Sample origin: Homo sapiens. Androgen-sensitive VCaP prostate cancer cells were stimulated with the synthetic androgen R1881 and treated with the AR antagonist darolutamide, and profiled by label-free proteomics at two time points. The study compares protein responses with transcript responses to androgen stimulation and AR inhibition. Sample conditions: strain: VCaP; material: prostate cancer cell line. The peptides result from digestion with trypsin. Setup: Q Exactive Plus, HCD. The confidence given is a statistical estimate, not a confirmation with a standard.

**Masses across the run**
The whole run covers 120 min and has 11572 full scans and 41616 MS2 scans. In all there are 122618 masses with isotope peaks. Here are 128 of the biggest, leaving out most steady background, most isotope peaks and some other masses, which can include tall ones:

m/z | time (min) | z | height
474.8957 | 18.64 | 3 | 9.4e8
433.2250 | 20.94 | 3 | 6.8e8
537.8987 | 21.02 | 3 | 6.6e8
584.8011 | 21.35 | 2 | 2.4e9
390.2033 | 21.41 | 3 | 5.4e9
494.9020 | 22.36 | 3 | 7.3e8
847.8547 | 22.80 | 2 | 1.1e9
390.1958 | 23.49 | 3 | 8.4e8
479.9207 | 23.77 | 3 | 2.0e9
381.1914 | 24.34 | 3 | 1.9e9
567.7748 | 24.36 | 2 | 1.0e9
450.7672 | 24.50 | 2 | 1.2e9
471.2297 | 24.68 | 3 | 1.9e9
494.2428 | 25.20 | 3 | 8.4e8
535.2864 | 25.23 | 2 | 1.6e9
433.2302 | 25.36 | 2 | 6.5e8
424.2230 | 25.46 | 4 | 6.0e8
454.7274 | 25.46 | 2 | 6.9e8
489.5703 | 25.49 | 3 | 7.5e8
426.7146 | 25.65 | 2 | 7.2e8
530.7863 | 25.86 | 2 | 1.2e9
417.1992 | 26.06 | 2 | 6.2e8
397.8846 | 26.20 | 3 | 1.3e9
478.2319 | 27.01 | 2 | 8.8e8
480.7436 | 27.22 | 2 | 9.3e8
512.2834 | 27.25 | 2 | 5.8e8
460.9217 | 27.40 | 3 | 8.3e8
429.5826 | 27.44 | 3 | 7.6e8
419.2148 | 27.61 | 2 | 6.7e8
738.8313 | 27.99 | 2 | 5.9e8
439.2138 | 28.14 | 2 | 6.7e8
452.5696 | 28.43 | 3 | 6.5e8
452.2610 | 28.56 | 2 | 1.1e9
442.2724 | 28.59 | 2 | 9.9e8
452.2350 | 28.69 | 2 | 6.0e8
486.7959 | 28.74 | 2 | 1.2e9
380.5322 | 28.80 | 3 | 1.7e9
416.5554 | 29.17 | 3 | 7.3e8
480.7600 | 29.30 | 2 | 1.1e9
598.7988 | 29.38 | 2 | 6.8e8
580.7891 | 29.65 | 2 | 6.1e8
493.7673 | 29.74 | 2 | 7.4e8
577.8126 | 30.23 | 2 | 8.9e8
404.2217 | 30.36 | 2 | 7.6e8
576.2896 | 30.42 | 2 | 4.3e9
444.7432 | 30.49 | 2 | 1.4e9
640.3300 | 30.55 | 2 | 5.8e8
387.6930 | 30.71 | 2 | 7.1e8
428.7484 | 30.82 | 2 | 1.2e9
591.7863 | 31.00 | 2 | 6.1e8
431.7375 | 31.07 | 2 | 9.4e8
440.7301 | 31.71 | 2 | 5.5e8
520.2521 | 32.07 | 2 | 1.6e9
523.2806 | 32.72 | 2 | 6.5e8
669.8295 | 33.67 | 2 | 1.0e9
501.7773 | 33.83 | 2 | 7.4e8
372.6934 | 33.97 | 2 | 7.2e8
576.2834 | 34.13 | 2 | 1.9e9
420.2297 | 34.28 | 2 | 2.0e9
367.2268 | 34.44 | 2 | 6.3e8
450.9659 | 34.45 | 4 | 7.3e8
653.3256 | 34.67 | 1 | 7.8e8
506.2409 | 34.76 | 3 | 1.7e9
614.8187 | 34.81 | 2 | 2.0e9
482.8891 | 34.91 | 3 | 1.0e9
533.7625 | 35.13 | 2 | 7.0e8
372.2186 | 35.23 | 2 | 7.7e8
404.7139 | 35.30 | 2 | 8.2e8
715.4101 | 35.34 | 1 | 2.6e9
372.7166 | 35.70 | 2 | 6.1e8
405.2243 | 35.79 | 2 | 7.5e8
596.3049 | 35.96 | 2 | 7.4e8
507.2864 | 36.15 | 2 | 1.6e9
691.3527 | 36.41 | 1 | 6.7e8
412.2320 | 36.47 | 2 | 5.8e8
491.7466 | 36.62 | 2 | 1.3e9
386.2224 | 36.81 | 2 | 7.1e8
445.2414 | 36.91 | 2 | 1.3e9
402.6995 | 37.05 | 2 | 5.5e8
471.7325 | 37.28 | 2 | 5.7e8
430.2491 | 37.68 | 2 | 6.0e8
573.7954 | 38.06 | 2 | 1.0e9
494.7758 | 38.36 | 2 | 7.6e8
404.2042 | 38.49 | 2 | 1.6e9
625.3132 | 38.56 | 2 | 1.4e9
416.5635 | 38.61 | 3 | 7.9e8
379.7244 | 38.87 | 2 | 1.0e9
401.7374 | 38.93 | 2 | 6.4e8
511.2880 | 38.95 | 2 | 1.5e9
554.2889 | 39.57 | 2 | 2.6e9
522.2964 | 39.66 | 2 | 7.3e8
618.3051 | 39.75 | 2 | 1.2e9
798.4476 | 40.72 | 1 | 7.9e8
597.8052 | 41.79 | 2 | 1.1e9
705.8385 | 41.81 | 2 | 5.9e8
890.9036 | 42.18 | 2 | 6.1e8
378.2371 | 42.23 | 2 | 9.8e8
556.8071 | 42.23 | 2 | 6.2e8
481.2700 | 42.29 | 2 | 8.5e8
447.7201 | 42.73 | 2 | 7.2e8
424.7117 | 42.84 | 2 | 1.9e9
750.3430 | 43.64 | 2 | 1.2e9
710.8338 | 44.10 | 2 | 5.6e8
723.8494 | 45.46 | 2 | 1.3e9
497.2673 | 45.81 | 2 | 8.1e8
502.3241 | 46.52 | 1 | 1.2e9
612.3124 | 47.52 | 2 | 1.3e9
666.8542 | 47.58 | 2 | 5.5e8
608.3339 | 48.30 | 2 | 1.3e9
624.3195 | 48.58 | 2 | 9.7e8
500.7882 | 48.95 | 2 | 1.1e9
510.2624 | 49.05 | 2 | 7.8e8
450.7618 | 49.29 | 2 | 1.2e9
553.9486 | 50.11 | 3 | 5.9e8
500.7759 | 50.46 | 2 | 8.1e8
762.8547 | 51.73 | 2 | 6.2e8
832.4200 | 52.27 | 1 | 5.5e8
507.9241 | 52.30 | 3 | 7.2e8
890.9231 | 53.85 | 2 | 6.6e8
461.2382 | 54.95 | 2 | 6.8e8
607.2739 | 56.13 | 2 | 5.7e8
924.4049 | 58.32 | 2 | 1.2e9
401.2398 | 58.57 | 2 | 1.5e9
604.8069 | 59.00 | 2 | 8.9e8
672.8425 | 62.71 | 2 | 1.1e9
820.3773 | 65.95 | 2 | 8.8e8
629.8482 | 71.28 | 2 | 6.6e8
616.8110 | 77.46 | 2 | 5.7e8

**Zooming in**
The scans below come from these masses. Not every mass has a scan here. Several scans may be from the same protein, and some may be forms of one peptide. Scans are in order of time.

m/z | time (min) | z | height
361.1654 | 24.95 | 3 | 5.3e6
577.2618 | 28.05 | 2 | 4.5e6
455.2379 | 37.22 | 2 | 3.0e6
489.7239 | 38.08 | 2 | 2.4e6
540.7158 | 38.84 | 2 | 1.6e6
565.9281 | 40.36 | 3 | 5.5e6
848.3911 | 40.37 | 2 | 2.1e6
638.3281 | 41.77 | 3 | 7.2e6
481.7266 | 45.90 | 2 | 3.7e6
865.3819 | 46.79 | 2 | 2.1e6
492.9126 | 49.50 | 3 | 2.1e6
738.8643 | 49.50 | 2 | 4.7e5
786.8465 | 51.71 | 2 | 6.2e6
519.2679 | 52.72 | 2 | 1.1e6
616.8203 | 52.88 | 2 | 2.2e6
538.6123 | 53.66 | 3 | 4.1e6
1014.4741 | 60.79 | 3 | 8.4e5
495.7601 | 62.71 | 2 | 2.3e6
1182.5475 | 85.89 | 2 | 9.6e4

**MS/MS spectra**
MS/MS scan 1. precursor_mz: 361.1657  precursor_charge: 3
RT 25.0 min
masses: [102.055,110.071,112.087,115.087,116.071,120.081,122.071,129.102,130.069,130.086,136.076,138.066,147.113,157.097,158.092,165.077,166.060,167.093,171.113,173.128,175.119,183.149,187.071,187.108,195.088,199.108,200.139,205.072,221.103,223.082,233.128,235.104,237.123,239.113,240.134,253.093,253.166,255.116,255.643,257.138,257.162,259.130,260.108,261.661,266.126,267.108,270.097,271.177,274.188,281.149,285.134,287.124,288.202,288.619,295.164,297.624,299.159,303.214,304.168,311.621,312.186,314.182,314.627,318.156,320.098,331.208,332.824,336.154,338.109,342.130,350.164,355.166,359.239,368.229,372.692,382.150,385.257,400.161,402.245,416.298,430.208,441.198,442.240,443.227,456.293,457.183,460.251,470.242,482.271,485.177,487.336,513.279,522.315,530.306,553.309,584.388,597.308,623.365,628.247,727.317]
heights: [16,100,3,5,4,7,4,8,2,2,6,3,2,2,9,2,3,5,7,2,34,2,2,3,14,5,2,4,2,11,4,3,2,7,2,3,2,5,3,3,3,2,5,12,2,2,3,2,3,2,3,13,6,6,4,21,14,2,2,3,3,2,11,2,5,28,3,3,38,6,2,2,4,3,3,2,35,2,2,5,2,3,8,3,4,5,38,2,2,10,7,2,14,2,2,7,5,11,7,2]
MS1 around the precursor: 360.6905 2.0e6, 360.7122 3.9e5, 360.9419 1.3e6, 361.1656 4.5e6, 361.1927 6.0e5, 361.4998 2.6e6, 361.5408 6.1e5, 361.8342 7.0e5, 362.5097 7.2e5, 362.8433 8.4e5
Peptide call: [Formyl]-GHDFHEGVR (confidence 90%)
From: 3-hydroxyisobutyryl-CoA hydrolase, mitochondrial (HIBCH, Q6NVY1)
Fragment annotation: 110.071 is immonium H | 338.109 is b3 | 460.251 is y4 | 175.119 is y1 | 331.208 is y3 | 102.055 is immonium E | 195.088 is a2 | 299.159 is y5^2+ | 223.082 is b2 | 485.177 is b4 | 158.092 is y1-NH3 | 442.240 is y4-H2O | 129.102 is GV-CO internal | 120.081 is immonium F | 239.113 is HE-CO internal | 457.183 is a4 | 320.098 is b3-H2O | 597.308 is y5 | 205.072 is b2-H2O | 112.087 is immonium R-NH3 | 285.134 is FH internal | 274.188 is y2 | 443.227 is y4-NH3 | 311.621 is b5^2+ | 372.692 is y6^2+ | 257.162 is y2-NH3 | 257.138 is FH-CO internal | 332.824 is y8^3+ | 253.093 is HD internal | 314.182 is y3-NH3 | 400.161 is HDF internal | 267.108 is HE internal | 430.208 is y7^2+ | 187.071 is EG internal | 157.097 is GV internal

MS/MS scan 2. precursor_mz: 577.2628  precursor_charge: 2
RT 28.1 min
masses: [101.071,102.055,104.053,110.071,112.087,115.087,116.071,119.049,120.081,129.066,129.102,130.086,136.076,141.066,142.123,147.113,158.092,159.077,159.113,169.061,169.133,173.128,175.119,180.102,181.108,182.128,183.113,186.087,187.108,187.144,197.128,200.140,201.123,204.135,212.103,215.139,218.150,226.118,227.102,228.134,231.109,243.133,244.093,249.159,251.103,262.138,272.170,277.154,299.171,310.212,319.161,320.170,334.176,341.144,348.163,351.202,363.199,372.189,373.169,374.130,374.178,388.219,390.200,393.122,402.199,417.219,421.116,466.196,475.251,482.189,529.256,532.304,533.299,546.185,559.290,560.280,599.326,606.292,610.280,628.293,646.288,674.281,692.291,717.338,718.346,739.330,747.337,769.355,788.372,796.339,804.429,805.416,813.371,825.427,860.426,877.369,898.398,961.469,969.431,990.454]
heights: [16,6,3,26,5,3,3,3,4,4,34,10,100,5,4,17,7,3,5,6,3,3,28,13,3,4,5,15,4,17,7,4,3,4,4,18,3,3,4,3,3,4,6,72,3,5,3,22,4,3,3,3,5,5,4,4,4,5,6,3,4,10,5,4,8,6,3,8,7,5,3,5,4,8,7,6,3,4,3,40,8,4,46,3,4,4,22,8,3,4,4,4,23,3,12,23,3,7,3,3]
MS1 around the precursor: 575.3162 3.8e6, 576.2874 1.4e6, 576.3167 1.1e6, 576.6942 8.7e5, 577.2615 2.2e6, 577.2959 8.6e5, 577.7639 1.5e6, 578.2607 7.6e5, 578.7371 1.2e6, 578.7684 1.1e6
Peptide call: YLGQPEM[Oxidation]GDK (confidence 99%)
From: Mediator of RNA polymerase II transcription subunit 18 (MED18, Q9BUE0)
Fragment annotation: 136.076 is immonium Y | 249.159 is a2 | 692.291 is y6 | 628.293 is y6-CH4SO | 129.102 is y1-H2O | 877.369 is y8 | 813.371 is y8-CH4SO | 277.154 is b2 | 147.113 is y1 | 101.071 is immonium Q | 130.086 is y1-NH3 | 402.199 is y4-CH4SO | 466.196 is y4 | 546.185 is PEM[Oxidation]GD internal | 559.290 is b5 | 102.055 is immonium E | 334.176 is b3 | 262.138 is y2 | 674.281 is y6-H2O | 299.171 is LGQ internal | 104.053 is immonium M | 319.161 is y3 | 990.454 is y9
Another precursor seems to contribute: ANAEYMSPSGK (2+, m/z 577.76): 186.087 is b2 | 204.135 is y2 | 388.219 is y4 | 475.251 is y5 | 606.292 is y6 | 769.355 is y7 | 898.398 is y8 | 969.431 is y9

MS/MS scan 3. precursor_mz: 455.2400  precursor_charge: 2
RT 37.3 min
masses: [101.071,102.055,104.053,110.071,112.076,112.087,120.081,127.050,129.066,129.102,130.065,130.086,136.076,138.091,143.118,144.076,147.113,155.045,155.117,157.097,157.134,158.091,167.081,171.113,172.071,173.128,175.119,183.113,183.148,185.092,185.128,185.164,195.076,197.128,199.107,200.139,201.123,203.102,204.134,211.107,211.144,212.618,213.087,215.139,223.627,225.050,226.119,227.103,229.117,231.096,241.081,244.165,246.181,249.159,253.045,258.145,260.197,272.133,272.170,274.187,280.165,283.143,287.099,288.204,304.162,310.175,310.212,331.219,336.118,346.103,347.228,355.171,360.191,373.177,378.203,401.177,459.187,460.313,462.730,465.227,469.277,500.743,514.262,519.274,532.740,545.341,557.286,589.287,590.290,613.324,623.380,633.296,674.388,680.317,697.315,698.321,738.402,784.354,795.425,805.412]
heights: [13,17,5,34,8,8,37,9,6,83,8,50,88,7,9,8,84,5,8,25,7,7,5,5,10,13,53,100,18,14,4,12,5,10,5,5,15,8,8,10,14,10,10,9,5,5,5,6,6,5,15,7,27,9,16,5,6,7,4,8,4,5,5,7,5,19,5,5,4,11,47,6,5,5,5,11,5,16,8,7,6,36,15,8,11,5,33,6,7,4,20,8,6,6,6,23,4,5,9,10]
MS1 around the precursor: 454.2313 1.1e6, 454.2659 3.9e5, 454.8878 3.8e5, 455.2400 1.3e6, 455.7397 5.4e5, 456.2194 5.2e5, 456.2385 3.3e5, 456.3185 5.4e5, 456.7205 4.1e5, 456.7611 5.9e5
Peptide call: NGDYITVK (confidence 99%)
From: M-phase phosphoprotein 8 (MPHOSPH8, Q99549)
Fragment annotation: 136.076 is immonium Y | 147.113 is y1 | 129.102 is y1-H2O | 130.086 is y1-NH3 | 347.228 is y3 | 246.181 is y2 | 623.380 is y5 | 460.313 is y4 | 172.071 is b2 | 795.425 is y7 | 144.076 is a2 | 378.203 is YIT internal | 155.045 is b2-NH3 | 360.191 is YIT-H2O internal | 287.099 is b3 | 738.402 is y6 | 336.118 is GDY internal

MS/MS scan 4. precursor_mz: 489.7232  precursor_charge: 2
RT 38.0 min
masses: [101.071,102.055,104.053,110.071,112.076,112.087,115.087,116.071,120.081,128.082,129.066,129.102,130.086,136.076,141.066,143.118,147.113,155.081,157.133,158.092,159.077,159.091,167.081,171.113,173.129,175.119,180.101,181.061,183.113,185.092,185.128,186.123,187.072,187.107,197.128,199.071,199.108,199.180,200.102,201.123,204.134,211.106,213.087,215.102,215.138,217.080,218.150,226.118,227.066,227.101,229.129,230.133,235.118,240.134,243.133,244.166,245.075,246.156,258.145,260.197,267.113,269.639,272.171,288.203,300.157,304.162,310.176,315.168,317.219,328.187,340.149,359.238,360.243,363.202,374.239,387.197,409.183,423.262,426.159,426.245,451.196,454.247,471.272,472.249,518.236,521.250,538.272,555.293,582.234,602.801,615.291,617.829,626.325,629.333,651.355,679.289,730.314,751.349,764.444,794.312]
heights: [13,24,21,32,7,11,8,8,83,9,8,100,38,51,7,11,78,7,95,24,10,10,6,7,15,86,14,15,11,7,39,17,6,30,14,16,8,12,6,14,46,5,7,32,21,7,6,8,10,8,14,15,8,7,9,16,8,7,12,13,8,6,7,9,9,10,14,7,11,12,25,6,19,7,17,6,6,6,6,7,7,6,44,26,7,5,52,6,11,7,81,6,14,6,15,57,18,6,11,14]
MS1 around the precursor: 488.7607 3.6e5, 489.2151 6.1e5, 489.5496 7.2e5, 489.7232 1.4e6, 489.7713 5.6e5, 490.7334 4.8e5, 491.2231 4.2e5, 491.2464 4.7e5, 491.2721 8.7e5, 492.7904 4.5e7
Peptide call: ALDPMM[Oxidation]ER (confidence 90%) / ALDPM[Oxidation]MER (confidence 10%)
The doubt is over which residue is modified.
From: Serine/threonine-protein kinase 3 (STK3, Q13188)
Fragment annotation under the best match: 157.133 is a2 | 175.119 is y1 | 615.291 is y5-CH4SO | 679.289 is y5 | 185.128 is b2 | 340.149 is y5^2+ | 102.055 is immonium E | 158.092 is y1-NH3 | 104.053 is immonium M | 730.314 is y6-CH4SO | 794.312 is y6 | 582.234 is y4 | 112.087 is immonium R-NH3 | 304.162 is y2 | 300.157 is b3 | 518.236 is y4-CH4SO | 451.196 is y3 | 387.197 is y3-CH4SO

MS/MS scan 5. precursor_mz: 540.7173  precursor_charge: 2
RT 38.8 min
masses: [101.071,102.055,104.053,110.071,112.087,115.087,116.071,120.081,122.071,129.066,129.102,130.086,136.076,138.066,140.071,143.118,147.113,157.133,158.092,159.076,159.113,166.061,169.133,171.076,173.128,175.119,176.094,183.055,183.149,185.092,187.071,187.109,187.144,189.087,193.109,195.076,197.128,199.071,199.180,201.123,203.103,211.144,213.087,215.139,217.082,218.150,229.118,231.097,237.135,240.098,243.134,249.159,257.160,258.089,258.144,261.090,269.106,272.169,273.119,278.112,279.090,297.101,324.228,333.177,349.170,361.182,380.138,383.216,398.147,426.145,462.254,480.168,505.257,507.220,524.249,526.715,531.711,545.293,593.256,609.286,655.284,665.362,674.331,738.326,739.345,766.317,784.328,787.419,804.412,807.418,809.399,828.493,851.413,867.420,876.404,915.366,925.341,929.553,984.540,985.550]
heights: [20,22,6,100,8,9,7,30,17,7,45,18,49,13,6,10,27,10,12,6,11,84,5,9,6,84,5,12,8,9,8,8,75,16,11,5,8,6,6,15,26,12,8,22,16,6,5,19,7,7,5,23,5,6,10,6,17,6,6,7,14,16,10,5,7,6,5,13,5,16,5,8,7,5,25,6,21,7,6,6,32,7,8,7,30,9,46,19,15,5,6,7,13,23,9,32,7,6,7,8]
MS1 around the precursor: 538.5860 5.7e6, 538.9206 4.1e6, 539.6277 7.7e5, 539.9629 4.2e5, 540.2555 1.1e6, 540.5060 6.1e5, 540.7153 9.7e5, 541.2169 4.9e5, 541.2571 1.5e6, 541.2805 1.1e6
Peptide call: [Formyl]-HMEMYADR (confidence 90%)
From: Acetyl-CoA carboxylase 1 (ACACA, Q13085)
Fragment annotation: 110.071 is immonium H | 175.119 is y1 | 166.061 is b1 | 136.076 is immonium Y | 784.328 is y6 | 655.284 is y5 | 915.366 is y7 | 524.249 is y4 | 102.055 is immonium E | 531.711 is parent-H2O^2+ | 269.106 is a2 | 297.101 is b2 | 426.145 is b3 | 279.090 is b2-H2O | 138.066 is a1 | 158.092 is y1-NH3 | 766.317 is y6-H2O | 112.087 is immonium R-NH3 | 361.182 is y3 | 104.053 is immonium M | 273.119 is y2-NH3 | 398.147 is a3 | 507.220 is y4-NH3

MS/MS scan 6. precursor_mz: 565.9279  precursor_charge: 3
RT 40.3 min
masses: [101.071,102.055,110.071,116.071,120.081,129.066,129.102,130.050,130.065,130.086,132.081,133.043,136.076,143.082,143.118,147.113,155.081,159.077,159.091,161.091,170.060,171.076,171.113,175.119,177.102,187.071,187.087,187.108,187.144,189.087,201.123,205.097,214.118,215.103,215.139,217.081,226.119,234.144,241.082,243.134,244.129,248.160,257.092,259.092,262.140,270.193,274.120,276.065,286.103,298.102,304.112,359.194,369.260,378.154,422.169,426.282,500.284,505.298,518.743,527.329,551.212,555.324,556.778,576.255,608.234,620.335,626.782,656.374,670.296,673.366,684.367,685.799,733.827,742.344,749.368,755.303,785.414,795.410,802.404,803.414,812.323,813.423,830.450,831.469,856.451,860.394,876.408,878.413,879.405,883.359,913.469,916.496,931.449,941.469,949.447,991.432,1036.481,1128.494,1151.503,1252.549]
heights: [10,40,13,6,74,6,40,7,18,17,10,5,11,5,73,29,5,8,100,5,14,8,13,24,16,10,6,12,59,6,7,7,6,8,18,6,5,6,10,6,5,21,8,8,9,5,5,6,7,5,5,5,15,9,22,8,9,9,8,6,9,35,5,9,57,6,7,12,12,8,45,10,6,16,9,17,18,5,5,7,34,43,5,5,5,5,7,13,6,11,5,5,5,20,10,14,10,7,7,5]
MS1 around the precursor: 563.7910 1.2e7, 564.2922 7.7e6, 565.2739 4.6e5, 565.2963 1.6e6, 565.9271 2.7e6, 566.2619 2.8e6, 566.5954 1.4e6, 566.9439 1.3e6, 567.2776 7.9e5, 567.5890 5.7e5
Peptide call: GLWSTDSAEEDKETK (confidence 99%)
From: M-phase phosphoprotein 8 (MPHOSPH8, Q99549)
Fragment annotation: 159.091 is immonium W | 143.118 is a2 | 129.102 is y1-H2O | 102.055 is immonium E | 147.113 is y1 | 248.160 is y2 | 130.086 is y1-NH3 | 878.413 is y7 | 171.113 is b2 | 670.296 is y12^2+ | 1036.481 is y9 | 949.447 is y8 | 749.368 is y6 | 576.255 is y10^2+ | 505.298 is y4 | 518.743 is y9^2+ | 286.103 is STD-H2O internal | 1151.503 is y10 | 626.782 is y11^2+ | 116.071 is y2-NH3^2+ | 359.194 is y3-H2O | 1252.549 is y11 | 304.112 is STD internal | 860.394 is y7-H2O

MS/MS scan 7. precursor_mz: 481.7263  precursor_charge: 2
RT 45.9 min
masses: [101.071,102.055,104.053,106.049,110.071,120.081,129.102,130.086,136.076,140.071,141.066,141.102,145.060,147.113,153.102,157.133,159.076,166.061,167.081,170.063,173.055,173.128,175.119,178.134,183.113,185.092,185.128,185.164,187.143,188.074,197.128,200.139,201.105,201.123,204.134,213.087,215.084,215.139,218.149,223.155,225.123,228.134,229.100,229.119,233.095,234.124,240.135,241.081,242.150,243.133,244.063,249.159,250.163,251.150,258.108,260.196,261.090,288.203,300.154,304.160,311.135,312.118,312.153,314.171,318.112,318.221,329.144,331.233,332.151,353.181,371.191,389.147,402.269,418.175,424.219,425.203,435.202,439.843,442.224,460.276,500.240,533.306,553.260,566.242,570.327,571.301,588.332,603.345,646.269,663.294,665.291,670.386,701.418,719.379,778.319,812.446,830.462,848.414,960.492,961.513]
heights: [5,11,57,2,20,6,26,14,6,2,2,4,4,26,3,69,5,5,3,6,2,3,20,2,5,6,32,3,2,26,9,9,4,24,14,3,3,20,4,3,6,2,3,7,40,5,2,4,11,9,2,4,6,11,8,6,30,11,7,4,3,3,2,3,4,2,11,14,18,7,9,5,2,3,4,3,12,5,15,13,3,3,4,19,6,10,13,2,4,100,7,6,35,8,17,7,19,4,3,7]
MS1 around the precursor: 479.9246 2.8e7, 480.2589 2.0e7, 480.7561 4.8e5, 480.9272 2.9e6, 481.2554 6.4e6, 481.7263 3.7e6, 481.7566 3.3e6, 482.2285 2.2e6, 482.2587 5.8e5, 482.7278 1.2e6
Compared with scan 4, this peptide measures about 15.99 Da lighter. Recurring here: that scan's b2, b3, y1 and y2. Shifted by that mass, divided by the ion's charge: that scan's y3 to 435.202, y4 to 566.242, y5 to 663.294, y5^2+ to 332.151, y6 to 778.319.
Peptide call: ALDPMMER (confidence 99%)
From: Serine/threonine-protein kinase 3 (STK3, Q13188)
Fragment annotation: 663.294 is y5 | 157.133 is a2 | 104.053 is immonium M | 185.128 is b2 | 175.119 is y1 | 566.242 is y4 | 332.151 is y5^2+ | 778.319 is y6 | 435.202 is y3 | 102.055 is immonium E | 300.154 is b3 | 646.269 is y5-NH3 | 304.160 is y2 | 418.175 is y3-NH3
Another precursor seems to contribute: MEIQEAIK (2+, m/z 481.26): 147.113 is y1 | 260.196 is y2 | 261.090 is b2 | 331.233 is y3 | 460.276 is y4 | 588.332 is y5 | 701.418 is y6 | 830.462 is y7

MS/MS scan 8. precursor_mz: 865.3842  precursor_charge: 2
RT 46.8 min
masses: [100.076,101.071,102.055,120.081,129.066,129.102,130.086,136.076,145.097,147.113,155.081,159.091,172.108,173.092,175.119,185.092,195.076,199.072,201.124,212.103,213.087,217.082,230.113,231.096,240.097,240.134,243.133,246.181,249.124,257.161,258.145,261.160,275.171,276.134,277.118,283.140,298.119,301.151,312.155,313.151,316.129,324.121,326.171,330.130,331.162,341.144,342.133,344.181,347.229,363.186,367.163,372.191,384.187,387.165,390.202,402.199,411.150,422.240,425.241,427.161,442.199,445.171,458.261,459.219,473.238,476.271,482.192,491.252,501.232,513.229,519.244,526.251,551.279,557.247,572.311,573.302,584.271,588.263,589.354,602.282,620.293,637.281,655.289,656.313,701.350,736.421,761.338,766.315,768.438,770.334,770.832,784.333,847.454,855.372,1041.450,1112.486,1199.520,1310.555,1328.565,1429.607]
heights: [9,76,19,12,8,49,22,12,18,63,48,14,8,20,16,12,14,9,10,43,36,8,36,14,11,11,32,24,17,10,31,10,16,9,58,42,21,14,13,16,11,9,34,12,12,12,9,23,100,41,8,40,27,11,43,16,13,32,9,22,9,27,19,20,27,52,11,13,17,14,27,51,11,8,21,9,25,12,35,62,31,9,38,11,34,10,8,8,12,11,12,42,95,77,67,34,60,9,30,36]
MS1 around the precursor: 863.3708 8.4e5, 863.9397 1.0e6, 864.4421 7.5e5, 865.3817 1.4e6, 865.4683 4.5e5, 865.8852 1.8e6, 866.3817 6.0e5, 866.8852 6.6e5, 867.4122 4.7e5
Peptide call: ATQTESAWAEEYSEK (confidence 99%)
From: Protein FAM117B (FAM117B, Q6P1L5)
Fragment annotation: 855.372 is y7 | 101.071 is immonium Q | 1041.450 is y8 | 147.113 is y1 | 1199.520 is y10 | 526.251 is y4 | 129.102 is y1-H2O | 155.081 is b2-H2O | 784.333 is y6 | 283.140 is b3-H2O | 363.186 is y3 | 655.289 is y5 | 1429.607 is y12 | 1112.486 is y9 | 258.145 is y2-H2O | 1328.565 is y11 | 384.187 is b4-H2O | 130.086 is y1-NH3 | 173.092 is b2 | 102.055 is immonium E | 145.097 is a2 | 402.199 is b4 | 313.151 is TQT-H2O internal | 159.091 is immonium W | 301.151 is b3 | 513.229 is b5-H2O | 770.832 is y13-NH3^2+ | 330.130 is AEE internal | 136.076 is immonium Y | 331.162 is TQT internal | 770.334 is y13-H2O^2+ | 387.165 is WAE internal | 637.281 is y5-H2O | 1310.555 is y11-H2O

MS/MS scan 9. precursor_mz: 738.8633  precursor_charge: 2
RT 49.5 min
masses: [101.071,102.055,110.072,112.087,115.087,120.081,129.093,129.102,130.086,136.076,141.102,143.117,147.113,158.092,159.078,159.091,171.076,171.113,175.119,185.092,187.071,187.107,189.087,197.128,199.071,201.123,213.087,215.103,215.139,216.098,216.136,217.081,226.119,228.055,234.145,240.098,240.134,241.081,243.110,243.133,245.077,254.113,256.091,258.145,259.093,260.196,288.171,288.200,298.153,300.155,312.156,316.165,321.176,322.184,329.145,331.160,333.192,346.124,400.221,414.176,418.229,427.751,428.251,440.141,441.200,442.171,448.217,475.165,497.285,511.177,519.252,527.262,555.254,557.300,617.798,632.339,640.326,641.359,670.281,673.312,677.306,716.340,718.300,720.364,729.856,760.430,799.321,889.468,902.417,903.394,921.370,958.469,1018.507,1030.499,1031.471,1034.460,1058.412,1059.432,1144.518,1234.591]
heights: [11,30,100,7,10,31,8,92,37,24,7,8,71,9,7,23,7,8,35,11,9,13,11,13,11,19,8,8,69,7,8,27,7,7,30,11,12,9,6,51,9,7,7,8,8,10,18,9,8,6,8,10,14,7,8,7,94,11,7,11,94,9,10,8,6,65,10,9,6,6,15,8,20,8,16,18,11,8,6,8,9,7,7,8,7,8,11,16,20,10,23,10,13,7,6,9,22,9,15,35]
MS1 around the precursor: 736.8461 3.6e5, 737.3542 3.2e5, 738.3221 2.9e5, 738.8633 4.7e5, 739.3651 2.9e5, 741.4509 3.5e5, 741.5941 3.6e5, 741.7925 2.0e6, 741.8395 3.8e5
Peptide call: LESEEEKLADWK (confidence 99%)
From: RNA-binding protein 5 (RBM5, P52756)
Fragment annotation: 333.192 is y2 | 129.102 is y1-H2O | 147.113 is y1 | 215.139 is a2 | 243.133 is b2 | 130.086 is y1-NH3 | 1234.591 is y10 | 102.055 is immonium E | 159.091 is immonium W | 632.339 is y5 | 617.798 is y10^2+ | 889.468 is y7 | 1144.518 is b10 | 519.252 is y4 | 1018.507 is y8 | 346.124 is ESE internal | 316.165 is y2-NH3 | 448.217 is y3 | 958.469 is b8 | 428.251 is KLAD internal | 475.165 is ESEE internal | 673.312 is y11-H2O^2+ | 312.156 is b3-H2O | 760.430 is y6 | 729.856 is parent-H2O^2+ | 300.155 is LAD internal | 441.200 is b4-H2O

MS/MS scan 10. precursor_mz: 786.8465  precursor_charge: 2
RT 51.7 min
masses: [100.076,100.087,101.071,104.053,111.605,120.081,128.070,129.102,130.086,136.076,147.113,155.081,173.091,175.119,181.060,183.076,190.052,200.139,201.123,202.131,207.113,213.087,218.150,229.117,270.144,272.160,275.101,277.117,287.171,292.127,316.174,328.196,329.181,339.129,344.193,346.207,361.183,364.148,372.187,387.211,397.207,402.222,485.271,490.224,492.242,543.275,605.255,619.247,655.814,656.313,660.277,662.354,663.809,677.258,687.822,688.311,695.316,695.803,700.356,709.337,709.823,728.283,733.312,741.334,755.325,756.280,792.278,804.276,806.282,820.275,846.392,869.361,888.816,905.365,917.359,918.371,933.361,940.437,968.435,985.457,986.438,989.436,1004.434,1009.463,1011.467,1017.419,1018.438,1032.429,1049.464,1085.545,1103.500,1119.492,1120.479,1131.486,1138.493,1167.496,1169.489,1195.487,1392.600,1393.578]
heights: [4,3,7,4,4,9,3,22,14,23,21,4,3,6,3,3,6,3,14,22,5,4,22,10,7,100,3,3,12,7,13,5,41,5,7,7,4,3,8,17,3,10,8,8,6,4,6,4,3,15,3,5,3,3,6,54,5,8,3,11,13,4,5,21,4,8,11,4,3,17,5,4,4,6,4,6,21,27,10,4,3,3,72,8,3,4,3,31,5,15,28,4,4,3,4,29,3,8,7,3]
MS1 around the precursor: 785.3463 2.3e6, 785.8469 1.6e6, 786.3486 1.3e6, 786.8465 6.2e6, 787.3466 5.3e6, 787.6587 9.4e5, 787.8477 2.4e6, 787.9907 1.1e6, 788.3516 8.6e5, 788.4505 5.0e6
Peptide call: EASFEYLQN[Deamidated]EGER (confidence 85%)
From: Acetyl-CoA carboxylase 1 (ACACA, Q13085) (or a close relative)
Fragment annotation: 940.437 is a8 | 136.076 is immonium Y | 968.435 is b8 | 120.081 is immonium F | 490.224 is y4 | 1195.487 is b10-NH3 | 1009.463 is y8 | 101.071 is immonium Q | 605.255 is y5 | 175.119 is y1 | 846.392 is y7 | 733.312 is y6 | 1138.493 is y9 | 361.183 is y3 | 1120.479 is y9-H2O | 173.091 is a2 | 183.076 is b2-H2O

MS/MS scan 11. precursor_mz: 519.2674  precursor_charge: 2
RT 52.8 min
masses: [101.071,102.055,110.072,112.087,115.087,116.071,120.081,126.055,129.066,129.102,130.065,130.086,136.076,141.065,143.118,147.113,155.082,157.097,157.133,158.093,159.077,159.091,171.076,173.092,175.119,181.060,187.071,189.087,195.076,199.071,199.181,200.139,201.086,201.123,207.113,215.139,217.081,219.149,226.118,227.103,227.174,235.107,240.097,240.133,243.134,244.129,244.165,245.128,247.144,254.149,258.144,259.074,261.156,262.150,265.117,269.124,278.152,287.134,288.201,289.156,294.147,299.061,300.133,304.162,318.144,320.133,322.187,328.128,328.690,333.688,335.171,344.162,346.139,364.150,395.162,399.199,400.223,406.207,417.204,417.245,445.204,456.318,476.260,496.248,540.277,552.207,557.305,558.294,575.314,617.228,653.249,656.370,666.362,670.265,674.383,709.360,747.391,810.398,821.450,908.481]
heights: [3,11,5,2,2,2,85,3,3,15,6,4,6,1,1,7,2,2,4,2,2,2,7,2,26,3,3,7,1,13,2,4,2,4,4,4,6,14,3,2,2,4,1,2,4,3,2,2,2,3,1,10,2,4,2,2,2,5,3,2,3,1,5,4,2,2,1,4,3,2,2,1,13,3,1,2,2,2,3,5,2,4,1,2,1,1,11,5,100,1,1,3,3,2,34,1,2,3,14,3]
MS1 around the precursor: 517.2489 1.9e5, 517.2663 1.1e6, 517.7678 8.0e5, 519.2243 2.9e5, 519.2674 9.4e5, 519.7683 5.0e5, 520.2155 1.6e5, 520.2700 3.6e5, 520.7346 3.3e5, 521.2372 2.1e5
Peptide call: ESFVGTLER (confidence 99%)
From: Dual serine/threonine and tyrosine protein kinase (DSTYK, Q6XUX3)
Fragment annotation: 575.314 is y5 | 120.081 is immonium F | 674.383 is y6 | 175.119 is y1 | 129.102 is VG-CO internal | 219.149 is FV-CO internal | 821.450 is y7 | 199.071 is b2-H2O | 346.139 is b3-H2O | 557.305 is y5-H2O | 102.055 is a1 | 189.087 is a2 | 217.081 is b2 | 417.245 is y3 | 287.134 is y2-NH3 | 207.113 is SF-CO internal | 243.134 is LE internal | 304.162 is y2 | 235.107 is SF internal | 215.139 is TL internal | 364.150 is b3 | 908.481 is y8 | 656.370 is y6-H2O | 328.690 is y6-H2O^2+ | 158.093 is y1-NH3 | 112.087 is immonium R-NH3 | 240.133 is VGT-H2O internal | 157.097 is VG internal | 247.144 is FV internal | 400.223 is y3-NH3 | 159.077 is GT internal | 445.204 is b4-H2O | 258.144 is VGT internal | 141.065 is GT-H2O internal

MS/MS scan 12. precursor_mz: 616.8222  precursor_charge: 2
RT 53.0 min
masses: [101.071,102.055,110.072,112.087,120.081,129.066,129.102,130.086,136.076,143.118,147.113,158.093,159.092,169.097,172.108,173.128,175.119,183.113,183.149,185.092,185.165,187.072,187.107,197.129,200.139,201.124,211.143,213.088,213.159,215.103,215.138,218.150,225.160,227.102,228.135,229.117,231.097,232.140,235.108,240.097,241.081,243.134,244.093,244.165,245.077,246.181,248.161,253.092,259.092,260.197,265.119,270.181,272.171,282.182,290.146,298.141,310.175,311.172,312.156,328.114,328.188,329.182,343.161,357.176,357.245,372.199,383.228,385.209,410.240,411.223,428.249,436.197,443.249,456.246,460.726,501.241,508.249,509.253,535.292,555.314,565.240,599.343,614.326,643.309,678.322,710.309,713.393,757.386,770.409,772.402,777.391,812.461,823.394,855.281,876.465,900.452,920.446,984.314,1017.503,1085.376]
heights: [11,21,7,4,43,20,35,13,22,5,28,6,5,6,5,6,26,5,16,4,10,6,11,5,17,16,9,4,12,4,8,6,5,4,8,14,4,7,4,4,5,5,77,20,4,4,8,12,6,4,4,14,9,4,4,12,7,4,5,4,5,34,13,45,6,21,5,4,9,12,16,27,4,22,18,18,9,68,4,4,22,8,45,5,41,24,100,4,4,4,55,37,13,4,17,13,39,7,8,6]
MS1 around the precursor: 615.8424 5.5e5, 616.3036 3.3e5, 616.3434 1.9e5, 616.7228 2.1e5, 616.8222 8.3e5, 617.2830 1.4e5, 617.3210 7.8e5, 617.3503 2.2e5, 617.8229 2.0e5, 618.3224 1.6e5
Peptide call: GADLVVIEGM[Oxidation]GR (confidence 99%)
From: 4'-phosphopantetheine phosphatase (PANK4, Q9NVE7)
Fragment annotation: 713.393 is y7-CH4SO | 244.093 is b3 | 777.391 is y7 | 357.176 is b4 | 614.326 is y6-CH4SO | 678.322 is y6 | 812.461 is y8-CH4SO | 329.182 is a4 | 436.197 is y4 | 175.119 is y1 | 565.240 is y5 | 456.246 is b5 | 372.199 is y4-CH4SO | 102.055 is immonium E | 129.066 is b2 | 501.241 is y5-CH4SO | 876.465 is y8 | 428.249 is a5 | 101.071 is a2 | 232.140 is y2 | 158.093 is y1-NH3 | 328.188 is DLV internal | 112.087 is immonium R-NH3 | 555.314 is b6

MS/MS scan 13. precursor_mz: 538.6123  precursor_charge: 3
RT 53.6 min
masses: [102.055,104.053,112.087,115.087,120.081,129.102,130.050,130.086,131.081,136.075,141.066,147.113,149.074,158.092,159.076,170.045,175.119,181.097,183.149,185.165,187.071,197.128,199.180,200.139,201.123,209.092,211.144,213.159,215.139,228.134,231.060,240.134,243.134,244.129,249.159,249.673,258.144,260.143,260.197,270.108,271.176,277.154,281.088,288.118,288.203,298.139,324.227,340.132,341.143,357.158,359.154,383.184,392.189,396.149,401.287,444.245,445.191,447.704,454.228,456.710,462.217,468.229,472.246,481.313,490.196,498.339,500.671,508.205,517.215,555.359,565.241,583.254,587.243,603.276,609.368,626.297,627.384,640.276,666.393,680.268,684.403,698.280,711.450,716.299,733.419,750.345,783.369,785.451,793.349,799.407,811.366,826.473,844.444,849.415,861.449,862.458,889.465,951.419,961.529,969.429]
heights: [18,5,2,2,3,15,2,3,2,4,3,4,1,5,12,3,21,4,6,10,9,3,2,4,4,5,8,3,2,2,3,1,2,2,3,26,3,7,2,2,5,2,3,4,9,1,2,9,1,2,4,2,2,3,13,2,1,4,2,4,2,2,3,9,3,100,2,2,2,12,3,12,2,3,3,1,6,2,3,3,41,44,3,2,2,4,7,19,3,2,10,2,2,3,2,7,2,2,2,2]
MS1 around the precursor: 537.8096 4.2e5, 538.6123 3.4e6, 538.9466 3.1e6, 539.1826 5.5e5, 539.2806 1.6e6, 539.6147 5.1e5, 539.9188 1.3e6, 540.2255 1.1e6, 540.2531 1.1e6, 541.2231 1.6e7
Peptide call: EPMKDDITGEPLIR (confidence 99%)
From: Adenylate kinase 2, mitochondrial (AK2, P54819)
Fragment annotation: 498.339 is y4 | 698.280 is b6-H2O | 684.403 is y6 | 249.673 is y4^2+ | 175.119 is y1 | 785.451 is y7 | 102.055 is a1 | 401.287 is y3 | 583.254 is b5-H2O | 159.076 is TG internal | 811.366 is b7-H2O | 187.071 is GE internal | 288.203 is y2 | 340.132 is b3-H2O | 481.313 is y4-NH3 | 211.144 is PL internal | 260.143 is MK internal | 183.149 is PL-CO internal | 627.384 is y5 | 209.092 is b2-H2O | 104.053 is immonium M | 271.176 is y2-NH3 | 158.092 is y1-NH3 | 288.118 is TGE internal | 456.710 is b8-H2O^2+ | 359.154 is KDD internal | 231.060 is DD internal | 141.066 is TG-H2O internal | 666.393 is y6-H2O | 490.196 is MKDD internal | 609.368 is y5-H2O | 197.128 is IT-H2O internal | 215.139 is IT internal | 468.229 is b4-H2O | 969.429 is b9-H2O | 270.108 is TGE-H2O internal | 131.081 is TG-CO internal | 112.087 is immonium R-NH3 | 244.129 is KD internal | 324.227 is PLI internal | 445.191 is DDIT internal

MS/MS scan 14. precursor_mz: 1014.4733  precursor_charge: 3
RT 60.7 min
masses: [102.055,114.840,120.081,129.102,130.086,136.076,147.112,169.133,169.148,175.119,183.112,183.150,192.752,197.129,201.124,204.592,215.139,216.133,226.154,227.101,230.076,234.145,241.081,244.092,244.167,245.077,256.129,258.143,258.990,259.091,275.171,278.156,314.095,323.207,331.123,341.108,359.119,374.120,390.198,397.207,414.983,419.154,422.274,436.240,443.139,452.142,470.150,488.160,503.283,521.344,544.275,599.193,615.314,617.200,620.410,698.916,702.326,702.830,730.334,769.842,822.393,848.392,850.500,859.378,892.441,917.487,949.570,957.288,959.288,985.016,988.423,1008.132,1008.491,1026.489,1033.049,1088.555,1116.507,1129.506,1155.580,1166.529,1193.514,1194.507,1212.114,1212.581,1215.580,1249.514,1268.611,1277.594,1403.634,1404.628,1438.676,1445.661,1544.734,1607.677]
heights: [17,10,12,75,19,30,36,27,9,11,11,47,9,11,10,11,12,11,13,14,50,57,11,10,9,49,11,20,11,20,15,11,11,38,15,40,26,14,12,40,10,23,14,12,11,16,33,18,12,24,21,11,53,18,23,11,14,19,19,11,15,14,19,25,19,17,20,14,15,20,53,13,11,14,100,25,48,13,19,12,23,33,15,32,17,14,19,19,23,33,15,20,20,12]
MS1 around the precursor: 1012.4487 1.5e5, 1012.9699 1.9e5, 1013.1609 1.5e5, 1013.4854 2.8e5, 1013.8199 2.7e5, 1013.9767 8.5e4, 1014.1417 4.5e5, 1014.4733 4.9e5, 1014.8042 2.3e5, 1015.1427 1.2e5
Peptide call: GGDEEENDEPPKVVVTEVKEEDAFYSK with an M+2 precursor (confidence 99%)
From: Nuclear pore complex protein Nup50 (NUP50, Q9UKX7)
Fragment annotation: 1033.049 is y18^2+ | 129.102 is y1-H2O | 234.145 is y2 | 988.423 is y8 | 615.314 is y5 | 230.076 is b3 | 245.077 is DE internal | 1116.507 is y9 | 341.108 is b4-H2O | 397.207 is y3 | 323.207 is PPK internal | 147.112 is y1 | 470.150 is b5-H2O | 136.076 is immonium Y | 359.119 is b4 | 1088.555 is y19-H2O^2+ | 859.378 is y7 | 521.344 is PPKVV internal | 1403.634 is b25^2+ | 620.410 is PPKVVV internal | 544.275 is y4 | 258.143 is KE internal | 1544.734 is y13 | 1445.661 is y12 | 259.091 is EE internal | 130.086 is y1-NH3 | 730.334 is y6 | 617.200 is b6 | 488.160 is b5 | 102.055 is immonium E | 1215.580 is y10 | 331.123 is a4 | 1212.114 is y21^2+ | 1026.489 is b19^2+ | 422.274 is PPKV internal | 848.392 is b16^2+ | 227.101 is EP internal | 374.120 is DEE internal | 957.288 is b9-H2O | 1008.132 is parent-NH3^3+ | 226.154 is PK internal | 120.081 is immonium F | 216.133 is y2-H2O | 183.112 is VT-H2O internal | 599.193 is b6-H2O | 241.081 is EE-H2O internal | 244.092 is EN internal | 201.124 is VT internal

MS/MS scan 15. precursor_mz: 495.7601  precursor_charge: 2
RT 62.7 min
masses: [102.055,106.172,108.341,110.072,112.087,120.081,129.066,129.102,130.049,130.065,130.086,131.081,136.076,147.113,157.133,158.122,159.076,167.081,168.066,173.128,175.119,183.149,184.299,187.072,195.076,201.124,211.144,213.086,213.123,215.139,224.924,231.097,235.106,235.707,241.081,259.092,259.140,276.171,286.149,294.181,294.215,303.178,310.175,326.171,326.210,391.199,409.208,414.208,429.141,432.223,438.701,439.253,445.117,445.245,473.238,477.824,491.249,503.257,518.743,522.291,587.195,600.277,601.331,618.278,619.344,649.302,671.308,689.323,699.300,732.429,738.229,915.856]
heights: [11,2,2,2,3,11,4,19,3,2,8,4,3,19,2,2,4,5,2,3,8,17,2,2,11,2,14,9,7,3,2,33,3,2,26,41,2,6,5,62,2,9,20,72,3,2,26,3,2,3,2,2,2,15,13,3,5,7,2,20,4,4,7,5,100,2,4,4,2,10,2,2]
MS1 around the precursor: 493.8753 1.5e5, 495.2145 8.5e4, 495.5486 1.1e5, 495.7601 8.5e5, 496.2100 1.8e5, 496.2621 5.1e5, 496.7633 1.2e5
Peptide call: EEIPLDFK (confidence 99%)
From: M-phase phosphoprotein 8 (MPHOSPH8, Q99549)
Fragment annotation: 619.344 is y5 | 326.171 is PLD internal | 294.181 is y2 | 259.092 is b2 | 231.097 is a2 | 241.081 is b2-H2O | 409.208 is y3 | 310.175 is y5^2+ | 522.291 is y4 | 129.102 is y1-H2O | 147.113 is y1 | 183.149 is IP-CO internal | 211.144 is IP internal | 473.238 is PLDF internal | 102.055 is a1 | 120.081 is immonium F | 732.429 is y6 | 130.086 is y1-NH3 | 601.331 is y5-H2O | 276.171 is y2-H2O | 439.253 is IPLD internal | 391.199 is y3-H2O

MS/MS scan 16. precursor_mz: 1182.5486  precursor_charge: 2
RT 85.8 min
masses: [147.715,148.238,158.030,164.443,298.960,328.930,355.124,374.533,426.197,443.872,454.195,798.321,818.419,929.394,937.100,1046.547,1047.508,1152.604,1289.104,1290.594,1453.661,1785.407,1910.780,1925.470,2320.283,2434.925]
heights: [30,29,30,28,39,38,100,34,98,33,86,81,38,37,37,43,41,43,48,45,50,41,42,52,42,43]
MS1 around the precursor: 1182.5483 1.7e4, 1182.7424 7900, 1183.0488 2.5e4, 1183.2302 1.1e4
Peptide call: [Gln->pyro-Glu]-QENVSQEIYEDVEDLKNNSK (confidence 90%)
From: Cilia- and flagella-associated protein 97 (CFAP97, Q9P2B7)
Fragment annotation: 355.124 is b3 | 426.197 is a4 | 454.195 is b4 | 798.321 is b7 | 1453.661 is y12 | 1290.594 is y11 | 1046.547 is y9

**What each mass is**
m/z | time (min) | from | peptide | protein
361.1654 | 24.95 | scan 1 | [Formyl]-GHDFHEGVR | HIBCH
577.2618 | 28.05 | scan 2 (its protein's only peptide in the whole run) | YLGQPEM[Oxidation]GDK | MED18 (rests on one peptide)
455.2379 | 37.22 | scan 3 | NGDYITVK | MPHOSPH8
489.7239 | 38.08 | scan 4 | ALDPMM[Oxidation]ER (site uncertain) | STK3
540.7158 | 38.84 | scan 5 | [Formyl]-HMEMYADR | ACACA
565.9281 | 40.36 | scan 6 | GLWSTDSAEEDKETK | MPHOSPH8
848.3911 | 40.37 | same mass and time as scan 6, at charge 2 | GLWSTDSAEEDKETK | MPHOSPH8
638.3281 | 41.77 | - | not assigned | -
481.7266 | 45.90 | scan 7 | ALDPMMER | STK3
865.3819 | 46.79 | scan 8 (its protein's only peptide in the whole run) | ATQTESAWAEEYSEK | FAM117B (rests on one peptide)
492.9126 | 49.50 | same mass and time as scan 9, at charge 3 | LESEEEKLADWK | RBM5
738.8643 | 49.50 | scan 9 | LESEEEKLADWK | RBM5
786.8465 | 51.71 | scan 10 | EASFEYLQN[Deamidated]EGER | ACACA (or a close relative)
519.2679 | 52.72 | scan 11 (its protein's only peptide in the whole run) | ESFVGTLER | DSTYK (rests on one peptide)
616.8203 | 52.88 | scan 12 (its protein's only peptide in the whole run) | GADLVVIEGM[Oxidation]GR | PANK4 (rests on one peptide)
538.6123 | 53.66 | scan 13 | EPMKDDITGEPLIR | AK2
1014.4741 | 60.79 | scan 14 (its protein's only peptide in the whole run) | GGDEEENDEPPKVVVTEVKEEDAFYSK with an M+2 precursor | NUP50 (rests on one peptide)
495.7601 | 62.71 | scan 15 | EEIPLDFK | MPHOSPH8
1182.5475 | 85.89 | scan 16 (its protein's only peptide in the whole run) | [Gln->pyro-Glu]-QENVSQEIYEDVEDLKNNSK | CFAP97 (rests on one peptide)

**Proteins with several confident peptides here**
- Scans 3, 6 and 15: 3 peptides of M-phase phosphoprotein 8 (MPHOSPH8, Q99549). These scans cover residues 397-411, 469-476 and 576-583 of its 860 residues.
- Scans 5 and 10: 2 peptides of Acetyl-CoA carboxylase 1 (ACACA, Q13085). These scans cover residues 1436-1448 and 2104-2111 of its 2346 residues. 1 of the peptides could also come from a close relative.